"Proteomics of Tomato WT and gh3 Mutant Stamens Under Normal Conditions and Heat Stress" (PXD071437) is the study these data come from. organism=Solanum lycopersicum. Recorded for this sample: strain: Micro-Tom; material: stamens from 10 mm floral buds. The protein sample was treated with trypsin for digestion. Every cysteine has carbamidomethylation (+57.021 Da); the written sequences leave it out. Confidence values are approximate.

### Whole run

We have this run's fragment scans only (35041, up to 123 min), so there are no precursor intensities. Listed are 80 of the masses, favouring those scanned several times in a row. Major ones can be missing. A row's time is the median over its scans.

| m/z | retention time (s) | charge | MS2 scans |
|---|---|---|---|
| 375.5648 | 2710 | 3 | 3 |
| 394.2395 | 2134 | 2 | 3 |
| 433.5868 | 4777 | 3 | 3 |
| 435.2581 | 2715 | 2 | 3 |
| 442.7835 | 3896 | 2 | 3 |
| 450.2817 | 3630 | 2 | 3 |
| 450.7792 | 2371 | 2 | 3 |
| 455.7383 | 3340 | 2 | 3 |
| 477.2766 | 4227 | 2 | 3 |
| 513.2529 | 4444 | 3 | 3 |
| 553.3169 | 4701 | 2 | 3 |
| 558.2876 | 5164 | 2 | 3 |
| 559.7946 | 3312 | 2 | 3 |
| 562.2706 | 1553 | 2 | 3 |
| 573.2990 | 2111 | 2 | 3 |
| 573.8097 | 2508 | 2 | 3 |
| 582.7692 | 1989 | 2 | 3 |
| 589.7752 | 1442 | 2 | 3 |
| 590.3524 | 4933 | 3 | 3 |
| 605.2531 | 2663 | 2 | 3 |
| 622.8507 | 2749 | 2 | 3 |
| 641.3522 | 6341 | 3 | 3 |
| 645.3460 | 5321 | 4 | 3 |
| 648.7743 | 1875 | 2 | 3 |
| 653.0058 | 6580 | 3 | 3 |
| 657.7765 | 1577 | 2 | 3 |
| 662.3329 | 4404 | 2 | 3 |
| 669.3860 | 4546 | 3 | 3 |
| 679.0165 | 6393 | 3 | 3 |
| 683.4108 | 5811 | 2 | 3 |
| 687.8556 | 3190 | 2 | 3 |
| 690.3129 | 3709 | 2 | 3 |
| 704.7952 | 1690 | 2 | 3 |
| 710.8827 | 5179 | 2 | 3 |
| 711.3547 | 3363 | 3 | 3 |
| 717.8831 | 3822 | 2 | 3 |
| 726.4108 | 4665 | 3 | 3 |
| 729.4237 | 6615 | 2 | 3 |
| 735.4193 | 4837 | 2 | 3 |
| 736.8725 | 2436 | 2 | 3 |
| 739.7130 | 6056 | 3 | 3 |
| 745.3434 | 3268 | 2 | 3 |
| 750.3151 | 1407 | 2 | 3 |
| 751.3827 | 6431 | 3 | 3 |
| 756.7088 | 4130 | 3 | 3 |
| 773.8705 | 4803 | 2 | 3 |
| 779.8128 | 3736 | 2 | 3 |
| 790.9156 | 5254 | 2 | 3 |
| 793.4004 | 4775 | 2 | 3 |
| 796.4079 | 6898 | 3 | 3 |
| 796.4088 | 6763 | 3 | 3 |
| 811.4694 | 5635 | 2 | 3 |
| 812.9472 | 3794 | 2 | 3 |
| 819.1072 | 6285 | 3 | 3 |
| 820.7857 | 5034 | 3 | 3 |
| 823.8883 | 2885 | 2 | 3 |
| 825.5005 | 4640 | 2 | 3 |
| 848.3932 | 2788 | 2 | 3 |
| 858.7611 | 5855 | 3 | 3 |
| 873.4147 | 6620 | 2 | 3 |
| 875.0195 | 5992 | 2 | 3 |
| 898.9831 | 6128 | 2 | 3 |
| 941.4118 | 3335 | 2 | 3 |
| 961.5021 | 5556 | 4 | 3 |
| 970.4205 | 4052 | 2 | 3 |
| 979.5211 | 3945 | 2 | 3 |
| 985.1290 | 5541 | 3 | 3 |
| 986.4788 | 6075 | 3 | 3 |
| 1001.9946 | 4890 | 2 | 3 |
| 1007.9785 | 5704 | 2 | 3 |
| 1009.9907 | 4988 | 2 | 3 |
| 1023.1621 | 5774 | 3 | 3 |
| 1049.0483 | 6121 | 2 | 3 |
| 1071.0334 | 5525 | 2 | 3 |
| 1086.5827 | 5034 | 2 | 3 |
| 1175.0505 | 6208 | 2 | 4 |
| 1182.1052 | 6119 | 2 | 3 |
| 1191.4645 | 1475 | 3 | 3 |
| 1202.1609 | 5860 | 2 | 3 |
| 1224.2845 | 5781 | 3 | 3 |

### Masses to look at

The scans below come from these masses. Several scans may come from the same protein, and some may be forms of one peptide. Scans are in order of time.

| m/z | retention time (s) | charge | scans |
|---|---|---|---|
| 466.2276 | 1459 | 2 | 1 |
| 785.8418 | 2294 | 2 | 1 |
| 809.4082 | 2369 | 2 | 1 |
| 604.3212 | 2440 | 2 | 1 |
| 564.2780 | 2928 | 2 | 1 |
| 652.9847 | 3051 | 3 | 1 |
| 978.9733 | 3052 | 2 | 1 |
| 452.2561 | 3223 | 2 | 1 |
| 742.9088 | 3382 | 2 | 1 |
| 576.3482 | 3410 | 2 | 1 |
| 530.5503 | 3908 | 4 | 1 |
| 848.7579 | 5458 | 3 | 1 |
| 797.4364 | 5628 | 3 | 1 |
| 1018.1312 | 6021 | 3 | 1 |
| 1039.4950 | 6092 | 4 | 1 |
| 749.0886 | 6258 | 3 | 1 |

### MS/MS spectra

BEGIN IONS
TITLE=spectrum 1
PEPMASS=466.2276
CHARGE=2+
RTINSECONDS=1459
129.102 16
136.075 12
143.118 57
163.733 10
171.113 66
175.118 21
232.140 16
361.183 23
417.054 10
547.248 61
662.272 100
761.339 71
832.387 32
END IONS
Assigned peaks: y1 +R = 175.118, y2 +G = 232.140, y3 +E = 361.183, y5 +AD = 547.248, y6 +D = 662.272, y7 +V = 761.339, y8 +A = 832.387, b2 +VA = 171.113, a2 = 143.118
Suggested sequence: VAVDADEGR (almost certain, 99%)
From: Importin subunit alpha (LOC101257502, A0A3Q7EFC3)

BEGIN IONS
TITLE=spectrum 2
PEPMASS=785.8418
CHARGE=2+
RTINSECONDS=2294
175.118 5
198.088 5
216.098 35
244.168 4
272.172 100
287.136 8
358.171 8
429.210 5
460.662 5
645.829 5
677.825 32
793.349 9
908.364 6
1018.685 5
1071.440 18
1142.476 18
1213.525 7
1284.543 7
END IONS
Assigned peaks: y1 +R = 175.118, y2 +P = 272.172, y6 = 793.349, y7 +D = 908.364, y8 +Y = 1071.440, y9 +A = 1142.476, y10 +A = 1213.525, y11 +A = 1284.543, b2 +NT = 216.098, b3 +A = 287.136, b4 +A = 358.171, b5 +A = 429.210, b2-H2O = 198.088
Suggested sequence: NTAAAAYDYENDPR (almost certain, 99%)
From: Transmembrane protein 33 homolog (LOC101256070, A0A3Q7FJW3)

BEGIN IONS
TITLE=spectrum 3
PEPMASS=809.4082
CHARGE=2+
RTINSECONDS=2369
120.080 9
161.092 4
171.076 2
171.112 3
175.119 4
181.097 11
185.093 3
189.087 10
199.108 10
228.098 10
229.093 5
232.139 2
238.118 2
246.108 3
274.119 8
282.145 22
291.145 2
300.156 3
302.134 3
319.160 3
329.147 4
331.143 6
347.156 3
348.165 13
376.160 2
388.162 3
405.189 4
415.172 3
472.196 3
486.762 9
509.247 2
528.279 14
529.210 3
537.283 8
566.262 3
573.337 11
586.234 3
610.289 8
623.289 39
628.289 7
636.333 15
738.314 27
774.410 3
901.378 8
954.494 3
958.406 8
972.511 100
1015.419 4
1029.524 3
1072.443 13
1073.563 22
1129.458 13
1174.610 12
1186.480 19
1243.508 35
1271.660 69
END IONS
Assigned peaks: y1 +R = 175.119, y5 = 573.337, y7 +SN = 774.410, y9 +PT = 972.511, y9²⁺ = 486.762, y10 +T = 1073.563, y10²⁺ = 537.283, y11 +T = 1174.610, y12 +P = 1271.660, y12²⁺ = 636.333, b2 +TS = 189.087, b3 +G = 246.108, b4 +T = 347.156, y9-H2O = 954.494, y10-H2O²⁺ = 528.279, b2-H2O = 171.076, b3-H2O = 228.098, b4-H2O = 329.147, b7-H2O = 628.289, a2 = 161.092, a4 = 319.160, internal TP-CO = 171.112, internal TP-H2O = 181.097, internal TP = 199.108, internal TPT-H2O = 282.145, internal TPT = 300.156
Suggested sequence: TSGTPTTPTSNPTSLR (almost certain, 99%)
From: Transmembrane protein 33 homolog (LOC101256070, A0A3Q7FJW3)

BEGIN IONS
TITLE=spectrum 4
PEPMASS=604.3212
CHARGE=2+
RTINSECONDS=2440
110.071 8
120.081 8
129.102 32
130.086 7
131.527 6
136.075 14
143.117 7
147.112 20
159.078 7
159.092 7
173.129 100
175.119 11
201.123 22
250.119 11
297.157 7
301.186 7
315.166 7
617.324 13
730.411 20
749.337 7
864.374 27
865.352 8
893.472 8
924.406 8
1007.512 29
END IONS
Assigned peaks: y1 +K = 147.112, y3 +GP = 301.186, y6 +NTT = 617.324, y7 +I = 730.411, y8 +Y = 893.472, y9 +N = 1007.512, b2 +TV = 201.123, b3 +N = 315.166, y1-H2O = 129.102, y1-NH3 = 130.086, b3-H2O = 297.157, a2 = 173.129, internal TG = 159.078, immonium Y = 136.075
Suggested sequence: TVNYINTTGPK (almost certain, 99%)
From: GBF-interacting protein 1 N-terminal domain-containing protein (LOC101262230, A0A3Q7HII1)

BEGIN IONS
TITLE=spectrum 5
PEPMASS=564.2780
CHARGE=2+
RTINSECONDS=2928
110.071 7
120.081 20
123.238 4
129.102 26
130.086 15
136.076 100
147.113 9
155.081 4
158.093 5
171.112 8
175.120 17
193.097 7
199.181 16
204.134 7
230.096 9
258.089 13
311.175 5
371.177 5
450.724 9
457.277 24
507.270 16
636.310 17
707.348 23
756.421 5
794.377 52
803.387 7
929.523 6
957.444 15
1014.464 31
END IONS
Assigned peaks: y1 +R = 175.120, y4 +QFG = 507.270, y5 +E = 636.310, y6 +A = 707.348, y7 +S = 794.377, y8 +Y = 957.444, y9 +G = 1014.464, b2 +LG = 171.112, y1-NH3 = 158.093, immonium F = 120.081, immonium Y = 136.076
Suggested sequence: LGYSAEQFGR (almost certain, 99%)
From: Transcription elongation factor spt6 (LOC101250941, A0A3Q7IL31)

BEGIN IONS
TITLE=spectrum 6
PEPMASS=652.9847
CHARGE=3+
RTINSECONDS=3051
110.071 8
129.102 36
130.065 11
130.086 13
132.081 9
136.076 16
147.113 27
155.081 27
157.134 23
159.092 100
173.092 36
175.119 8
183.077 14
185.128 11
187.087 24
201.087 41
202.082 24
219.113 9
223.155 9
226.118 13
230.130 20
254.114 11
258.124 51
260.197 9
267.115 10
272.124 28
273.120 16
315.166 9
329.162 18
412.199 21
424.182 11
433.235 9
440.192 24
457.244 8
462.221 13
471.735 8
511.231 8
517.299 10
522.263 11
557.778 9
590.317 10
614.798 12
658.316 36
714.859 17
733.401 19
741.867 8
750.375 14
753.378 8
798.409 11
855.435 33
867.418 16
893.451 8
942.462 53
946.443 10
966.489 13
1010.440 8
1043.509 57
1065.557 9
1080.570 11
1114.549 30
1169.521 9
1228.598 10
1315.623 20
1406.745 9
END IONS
Assigned peaks: y1 +K = 147.113, y2 +I = 260.197, y4 +EQ = 517.299, y7 +GSH = 798.409, y8 +G = 855.435, y9 +S = 942.462, y9²⁺ = 471.735, y10 +T = 1043.509, y10²⁺ = 522.263, y11 +A = 1114.549, y11²⁺ = 557.778, y12 +N = 1228.598, y12²⁺ = 614.798, y13 +S = 1315.623, y13²⁺ = 658.316, y14²⁺ +I = 714.859, y15²⁺ +A = 750.375, b2 +EA = 201.087, b3 +A = 272.124, y1-H2O = 129.102, y1-NH3 = 130.086, y15-NH3²⁺ = 741.867, b2-H2O = 183.077, b3-H2O = 254.114, b4-H2O = 440.192, b5-H2O = 511.231, a2 = 173.092, internal AI-CO = 157.134, internal AI = 185.128, internal SN = 202.082, internal AW-CO = 230.130, internal AW = 258.124, internal SNA = 273.120, internal ISN = 315.166, internal AAW = 329.162, immonium H = 110.071, immonium W = 159.092
Suggested sequence: EAAWAISNATSGGSHEQIK (almost certain, 99%)
From: Importin subunit alpha (LOC101257502, A0A3Q7EFC3)

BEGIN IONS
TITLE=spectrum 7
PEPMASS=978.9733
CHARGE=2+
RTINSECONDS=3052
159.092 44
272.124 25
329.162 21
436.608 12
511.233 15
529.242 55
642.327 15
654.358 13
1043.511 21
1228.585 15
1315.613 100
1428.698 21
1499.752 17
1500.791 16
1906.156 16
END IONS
The same neutral mass as scan 6, at another charge and at about the same time. Recurring here: scan 6's b3, y10, y12 and y13.
Assigned peaks: y5 = 654.358, y10 = 1043.511, y12 +NA = 1228.585, y13 +S = 1315.613, y14 +I = 1428.698, y15 +A = 1499.752, b3 +EAA = 272.124, b5 +WA = 529.242, b6 +I = 642.327, b5-H2O = 511.233, internal AAW = 329.162, immonium W = 159.092
Suggested sequence: EAAWAISNATSGGSHEQIK (highly likely, 90%)
From: Importin subunit alpha (LOC101257502, A0A3Q7EFC3)

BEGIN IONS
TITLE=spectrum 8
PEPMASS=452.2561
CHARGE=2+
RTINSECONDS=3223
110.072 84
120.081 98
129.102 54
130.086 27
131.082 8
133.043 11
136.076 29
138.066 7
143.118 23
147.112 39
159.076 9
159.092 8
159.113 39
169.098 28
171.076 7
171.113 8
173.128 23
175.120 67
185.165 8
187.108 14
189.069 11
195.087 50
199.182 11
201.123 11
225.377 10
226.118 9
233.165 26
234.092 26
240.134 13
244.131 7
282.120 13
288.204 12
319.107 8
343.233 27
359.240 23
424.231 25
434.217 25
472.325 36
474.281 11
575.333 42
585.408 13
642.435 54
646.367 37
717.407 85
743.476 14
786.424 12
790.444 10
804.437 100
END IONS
Assigned peaks: y1 +R = 175.120, y2 +I = 288.204, y3 +W = 474.281, y4 +T = 575.333, y5 +A = 646.367, y6 +A = 717.407, y7 +S = 804.437, b2 +VS = 187.108, y7-H2O = 786.424, b2-H2O = 169.098, b3-H2O = 240.134, a2 = 159.113, internal AAT-H2O = 226.118, internal AAT = 244.131, immonium W = 159.092
Suggested sequence: VSAATWIR (almost certain, 99%)
From: Peptidase S26 domain-containing protein (LOC101259874, A0A3Q7HZU0)

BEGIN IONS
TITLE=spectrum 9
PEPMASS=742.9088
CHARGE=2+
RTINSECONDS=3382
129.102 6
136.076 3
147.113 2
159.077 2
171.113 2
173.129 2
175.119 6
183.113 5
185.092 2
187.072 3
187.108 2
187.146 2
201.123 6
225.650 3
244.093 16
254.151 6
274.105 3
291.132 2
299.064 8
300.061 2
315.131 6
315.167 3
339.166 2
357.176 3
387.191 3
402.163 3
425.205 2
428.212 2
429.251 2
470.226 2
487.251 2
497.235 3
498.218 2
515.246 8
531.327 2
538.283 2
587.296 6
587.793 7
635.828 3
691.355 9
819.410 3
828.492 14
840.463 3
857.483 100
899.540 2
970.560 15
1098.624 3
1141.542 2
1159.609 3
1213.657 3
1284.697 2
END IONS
Assigned peaks: y1 +R = 175.119, y5 = 531.327, y8 +PTQ = 857.483, y8²⁺ = 429.251, y9 +L = 970.560, y10 +Q = 1098.624, y11 +D = 1213.657, y12 +A = 1284.697, b2 +IS = 201.123, b4 +AD = 387.191, b5 +Q = 515.246, y8-NH3 = 840.463, b2-H2O = 183.113, b3-H2O = 254.151, b5-H2O = 497.235, b5-NH3 = 498.218, a2 = 173.129, a5 = 487.251, internal SA = 159.077, internal GI = 171.113, internal AD = 187.072, internal DQ = 244.093, internal SAD = 274.105, internal ADQ = 315.131, internal DQL = 357.176, internal SADQ = 402.163, internal ADQL = 428.212
Suggested sequence: ISADQLPTQSGIVR (almost certain, 99%)
From: Transcription elongation factor spt6 (LOC101250941, A0A3Q7IL31)

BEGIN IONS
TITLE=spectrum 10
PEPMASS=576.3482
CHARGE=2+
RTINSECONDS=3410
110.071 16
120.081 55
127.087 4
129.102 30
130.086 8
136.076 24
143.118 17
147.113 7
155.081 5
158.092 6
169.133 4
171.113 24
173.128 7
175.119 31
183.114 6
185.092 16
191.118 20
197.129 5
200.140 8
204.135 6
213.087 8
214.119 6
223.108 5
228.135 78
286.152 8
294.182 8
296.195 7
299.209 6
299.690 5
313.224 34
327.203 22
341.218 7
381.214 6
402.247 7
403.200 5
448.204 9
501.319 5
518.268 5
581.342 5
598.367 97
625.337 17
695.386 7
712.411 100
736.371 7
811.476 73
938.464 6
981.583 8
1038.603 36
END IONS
Assigned peaks: y1 +R = 175.119, y3 +VQ = 402.247, y4 +V = 501.319, y5 +P = 598.367, y5²⁺ = 299.690, y6 +N = 712.411, y7 +V = 811.476, y9 +GL = 981.583, y10 +G = 1038.603, b2 +IG = 171.113, b3 +G = 228.135, b4 +L = 341.218, y1-NH3 = 158.092, y2-NH3 = 286.152, y5-NH3 = 581.342, y6-NH3 = 695.386, a2 = 143.118, a3 = 200.140, a4 = 313.224, internal PV-CO = 169.133, internal PV = 197.129, internal VN = 214.119, internal PVV = 296.195, internal LVN = 327.203
Suggested sequence: IGGLVNPVVQR (almost certain, 99%)
From: Transmembrane protein 33 homolog (LOC101256070, A0A3Q7FJW3)

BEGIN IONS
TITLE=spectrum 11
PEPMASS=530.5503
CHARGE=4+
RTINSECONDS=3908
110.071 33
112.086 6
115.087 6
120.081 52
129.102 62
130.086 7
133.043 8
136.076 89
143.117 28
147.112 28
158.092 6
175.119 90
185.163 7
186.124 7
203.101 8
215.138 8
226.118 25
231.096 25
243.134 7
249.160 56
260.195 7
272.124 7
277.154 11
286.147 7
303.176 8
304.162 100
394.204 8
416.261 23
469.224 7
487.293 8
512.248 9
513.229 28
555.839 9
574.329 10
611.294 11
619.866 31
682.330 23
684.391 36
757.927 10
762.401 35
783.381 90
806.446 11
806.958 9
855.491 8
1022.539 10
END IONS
Assigned peaks: y1 +R = 175.119, y2 +Q = 303.176, y3 +L = 416.261, y4 +A = 487.293, y5 +S = 574.329, y8 +PAL = 855.491, y10²⁺ +VR = 555.839, y11²⁺ +Q = 619.866, y12²⁺ +E = 684.391, y13²⁺ +F = 757.927, y14²⁺ +P = 806.446, b2 +GK = 186.124, y1-NH3 = 158.092, y2-NH3 = 286.147, b4-NH3 = 394.204, immonium R-NH3 = 112.086, immonium F = 120.081
Suggested sequence: GKPQPPFEQVRPALSALQR (almost certain, 99%)
From: Importin subunit alpha (LOC101257502, A0A3Q7EFC3)

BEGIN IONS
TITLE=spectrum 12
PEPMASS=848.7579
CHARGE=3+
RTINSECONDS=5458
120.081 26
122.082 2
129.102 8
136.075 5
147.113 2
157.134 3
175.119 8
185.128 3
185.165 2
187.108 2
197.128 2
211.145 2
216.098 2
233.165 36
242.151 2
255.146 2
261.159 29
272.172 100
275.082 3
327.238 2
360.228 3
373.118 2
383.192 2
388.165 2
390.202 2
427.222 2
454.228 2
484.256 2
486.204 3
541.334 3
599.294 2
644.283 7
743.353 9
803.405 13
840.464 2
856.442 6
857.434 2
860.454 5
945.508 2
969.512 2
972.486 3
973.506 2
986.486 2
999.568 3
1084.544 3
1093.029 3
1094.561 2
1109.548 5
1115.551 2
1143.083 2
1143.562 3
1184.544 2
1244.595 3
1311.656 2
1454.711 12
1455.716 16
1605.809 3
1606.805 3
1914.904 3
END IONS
Assigned peaks: y1 +R = 175.119, y2 +P = 272.172, y4 +PD = 484.256, y5 +C = 644.283, y6 +V = 743.353, y7 +L = 856.442, y8 +L = 969.512, y9 +D = 1084.544, y12 +PLC = 1454.711, y18²⁺ = 1093.029, b2 +FL = 261.159, b3 +V = 360.228, y2-NH3 = 255.146, a2 = 233.165, internal VS = 187.108, internal PL = 211.145, internal SQ = 216.098, internal NC = 275.082, internal CPD = 373.118, internal NCI = 388.165, internal PLCD = 486.204, immonium F = 120.081, y12 iso1 = 1455.716
Suggested sequence: FLVSQNCIKPLCDLLVCPDPR (highly likely, 90%)
From: Importin subunit alpha (LOC101257502, A0A3Q7EFC3)

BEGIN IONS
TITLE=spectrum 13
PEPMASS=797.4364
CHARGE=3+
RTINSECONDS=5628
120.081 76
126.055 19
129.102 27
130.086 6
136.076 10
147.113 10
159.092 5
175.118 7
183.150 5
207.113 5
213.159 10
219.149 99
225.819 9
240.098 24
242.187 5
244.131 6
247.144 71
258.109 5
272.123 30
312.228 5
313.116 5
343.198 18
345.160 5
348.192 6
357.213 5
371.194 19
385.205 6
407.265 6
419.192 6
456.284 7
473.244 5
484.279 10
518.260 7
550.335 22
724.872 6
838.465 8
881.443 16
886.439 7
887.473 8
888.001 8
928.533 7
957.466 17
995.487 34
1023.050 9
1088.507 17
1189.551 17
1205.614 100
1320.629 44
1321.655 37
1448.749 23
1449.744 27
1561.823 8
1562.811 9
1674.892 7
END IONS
Assigned peaks: y1 +R = 175.118, y4 +YLV = 550.335, y7 +SED = 881.443, y8 +N = 995.487, y10 +PI = 1205.614, y12 +KD = 1448.749, y12²⁺ = 724.872, y13 +L = 1561.823, y14 +L = 1674.892, y18²⁺ = 1023.050, b2 +VF = 247.144, b5 +VGD = 518.260, a2 = 219.149, internal VL = 213.159, internal LK = 242.187, internal KD = 244.131, internal VGD = 272.123, internal VVL = 312.228, internal LKD = 357.213, internal VGDV = 371.194, internal FVGD = 419.192, immonium F = 120.081, immonium Y = 136.076, y12 iso1 = 1449.744
Suggested sequence: VFVGDVVLLKDPINSEDYLVR (almost certain, 99%)
From: Peptidase S26 domain-containing protein (LOC101259874, A0A3Q7HZU0)

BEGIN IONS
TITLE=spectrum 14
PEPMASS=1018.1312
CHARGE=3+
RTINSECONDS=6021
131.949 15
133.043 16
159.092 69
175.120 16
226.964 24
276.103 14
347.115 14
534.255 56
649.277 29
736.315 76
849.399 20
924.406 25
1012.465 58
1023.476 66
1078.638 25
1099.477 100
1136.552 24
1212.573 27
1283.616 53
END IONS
Assigned peaks: y5 = 534.255, y6 +D = 649.277, y7 +S = 736.315, y8 +L = 849.399, y9 +Y = 1012.465, y10 +S = 1099.477, y11 +L = 1212.573, y12 +A = 1283.616, b8 = 924.406, b9 +V = 1023.476, b10 +L = 1136.552, internal CW = 347.115, immonium C(cam) = 133.043, immonium W = 159.092
Suggested sequence: LVHSNDEEVLTDACWALSYLSDGTNDK (highly likely, 90%)
From: Importin subunit alpha (LOC101257502, A0A3Q7EFC3)

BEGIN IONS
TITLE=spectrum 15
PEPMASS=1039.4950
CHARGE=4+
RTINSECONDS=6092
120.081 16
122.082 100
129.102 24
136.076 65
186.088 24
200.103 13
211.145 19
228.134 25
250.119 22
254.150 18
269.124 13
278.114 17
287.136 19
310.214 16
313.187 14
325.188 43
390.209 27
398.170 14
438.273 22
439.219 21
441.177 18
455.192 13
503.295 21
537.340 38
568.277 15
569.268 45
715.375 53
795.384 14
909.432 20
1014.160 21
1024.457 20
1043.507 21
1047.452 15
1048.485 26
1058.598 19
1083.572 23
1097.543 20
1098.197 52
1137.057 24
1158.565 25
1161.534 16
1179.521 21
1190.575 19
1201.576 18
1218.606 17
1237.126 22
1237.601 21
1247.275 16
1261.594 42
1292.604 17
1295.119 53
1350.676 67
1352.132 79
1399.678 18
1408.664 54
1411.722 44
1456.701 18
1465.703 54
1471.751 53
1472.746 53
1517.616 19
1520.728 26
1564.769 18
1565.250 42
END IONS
Assigned peaks: y3 +YEK = 439.219, y6 +NEI = 795.384, y7 +N = 909.432, y8 +D = 1024.457, y9 +H = 1161.534, y19²⁺ = 1137.057, y20²⁺ +E = 1201.576, y23²⁺ +DDA = 1352.132, y24²⁺ +I = 1408.664, y27²⁺ +AQL = 1564.769, y27³⁺ = 1043.507, b2 +AN = 186.088, b3 +T = 287.136, y1-H2O = 129.102, y24-H2O²⁺ = 1399.678, y25-NH3²⁺ = 1456.701, y26-NH3²⁺ = 1520.728, b3-H2O = 269.124, b4-H2O = 398.170, b5-H2O = 455.192, b6-H2O = 568.277, internal AQL = 313.187, internal NYY = 441.177, immonium Y = 136.076
Suggested sequence: ANTEGINYYAQLIDDAEGLEKIENLQSHDNNEIYEK selected as M+1 (highly likely, 85%)
From: Importin subunit alpha (LOC101257502, A0A3Q7EFC3)

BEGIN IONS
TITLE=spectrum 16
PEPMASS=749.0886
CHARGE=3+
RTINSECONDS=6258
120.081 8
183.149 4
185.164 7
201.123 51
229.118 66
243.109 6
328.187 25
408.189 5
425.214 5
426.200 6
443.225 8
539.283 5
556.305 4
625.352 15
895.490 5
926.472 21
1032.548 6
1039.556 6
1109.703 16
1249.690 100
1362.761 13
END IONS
Assigned peaks: y8 = 926.472, y9 +L = 1039.556, y11 +PL = 1249.690, y11²⁺ = 625.352, y12 +I = 1362.761, b2 +DL = 229.118, b3 +V = 328.187, a2 = 201.123, internal NGA = 243.109, internal SQLN = 443.225
Suggested sequence: DLVLSNGALIPLLSQLNEHAK (highly likely, 90%)
From: Importin subunit alpha (LOC101257502, A0A3Q7EFC3)

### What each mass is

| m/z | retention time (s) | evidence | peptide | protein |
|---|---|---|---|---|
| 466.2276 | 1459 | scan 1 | VAVDADEGR | Importin subunit alpha (A0A3Q7EFC3) |
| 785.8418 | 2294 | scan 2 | NTAAAAYDYENDPR | Transmembrane protein 33 homolog (A0A3Q7FJW3) |
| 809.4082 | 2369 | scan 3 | TSGTPTTPTSNPTSLR | Transmembrane protein 33 homolog (A0A3Q7FJW3) |
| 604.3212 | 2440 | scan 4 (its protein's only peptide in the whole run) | TVNYINTTGPK | GBF-interacting protein 1 N-terminal domain-containing protein (A0A3Q7HII1) (rests on one peptide) |
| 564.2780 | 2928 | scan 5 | LGYSAEQFGR | Transcription elongation factor spt6 (A0A3Q7IL31) |
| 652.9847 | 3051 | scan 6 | EAAWAISNATSGGSHEQIK | Importin subunit alpha (A0A3Q7EFC3) |
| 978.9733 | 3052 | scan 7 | EAAWAISNATSGGSHEQIK | Importin subunit alpha (A0A3Q7EFC3) |
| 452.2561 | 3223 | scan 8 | VSAATWIR | Peptidase S26 domain-containing protein (A0A3Q7HZU0) |
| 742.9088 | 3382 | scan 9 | ISADQLPTQSGIVR | Transcription elongation factor spt6 (A0A3Q7IL31) |
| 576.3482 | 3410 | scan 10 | IGGLVNPVVQR | Transmembrane protein 33 homolog (A0A3Q7FJW3) |
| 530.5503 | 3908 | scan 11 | GKPQPPFEQVRPALSALQR | Importin subunit alpha (A0A3Q7EFC3) |
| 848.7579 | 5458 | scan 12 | FLVSQNCIKPLCDLLVCPDPR | Importin subunit alpha (A0A3Q7EFC3) |
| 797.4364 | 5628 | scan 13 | VFVGDVVLLKDPINSEDYLVR | Peptidase S26 domain-containing protein (A0A3Q7HZU0) |
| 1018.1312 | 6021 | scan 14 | LVHSNDEEVLTDACWALSYLSDGTNDK | Importin subunit alpha (A0A3Q7EFC3) |
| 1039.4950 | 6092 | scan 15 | ANTEGINYYAQLIDDAEGLEKIENLQSHDNNEIYEK selected as M+1 | Importin subunit alpha (A0A3Q7EFC3) |
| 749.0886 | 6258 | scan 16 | DLVLSNGALIPLLSQLNEHAK | Importin subunit alpha (A0A3Q7EFC3) |

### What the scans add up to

- Scans 1, 6, 7, 11, 12, 14, 15 and 16: 7 peptides of Importin subunit alpha (LOC101257502, A0A3Q7EFC3). These scans cover residues 18-26, 197-217, 234-279, 391-430 and 451-486 of its 530 residues.
- Scans 2, 3 and 10: 3 peptides of Transmembrane protein 33 homolog (LOC101256070, A0A3Q7FJW3). These scans cover residues 13-26, 107-122 and 319-329 of its 346 residues.
- Scans 5 and 9: 2 peptides of Transcription elongation factor spt6 (LOC101250941, A0A3Q7IL31). These scans cover residues 524-533 and 874-887 of its 1642 residues.
- Scans 8 and 13: 2 peptides of Peptidase S26 domain-containing protein (LOC101259874, A0A3Q7HZU0). These scans cover residues 2-9 and 84-104 of its 206 residues.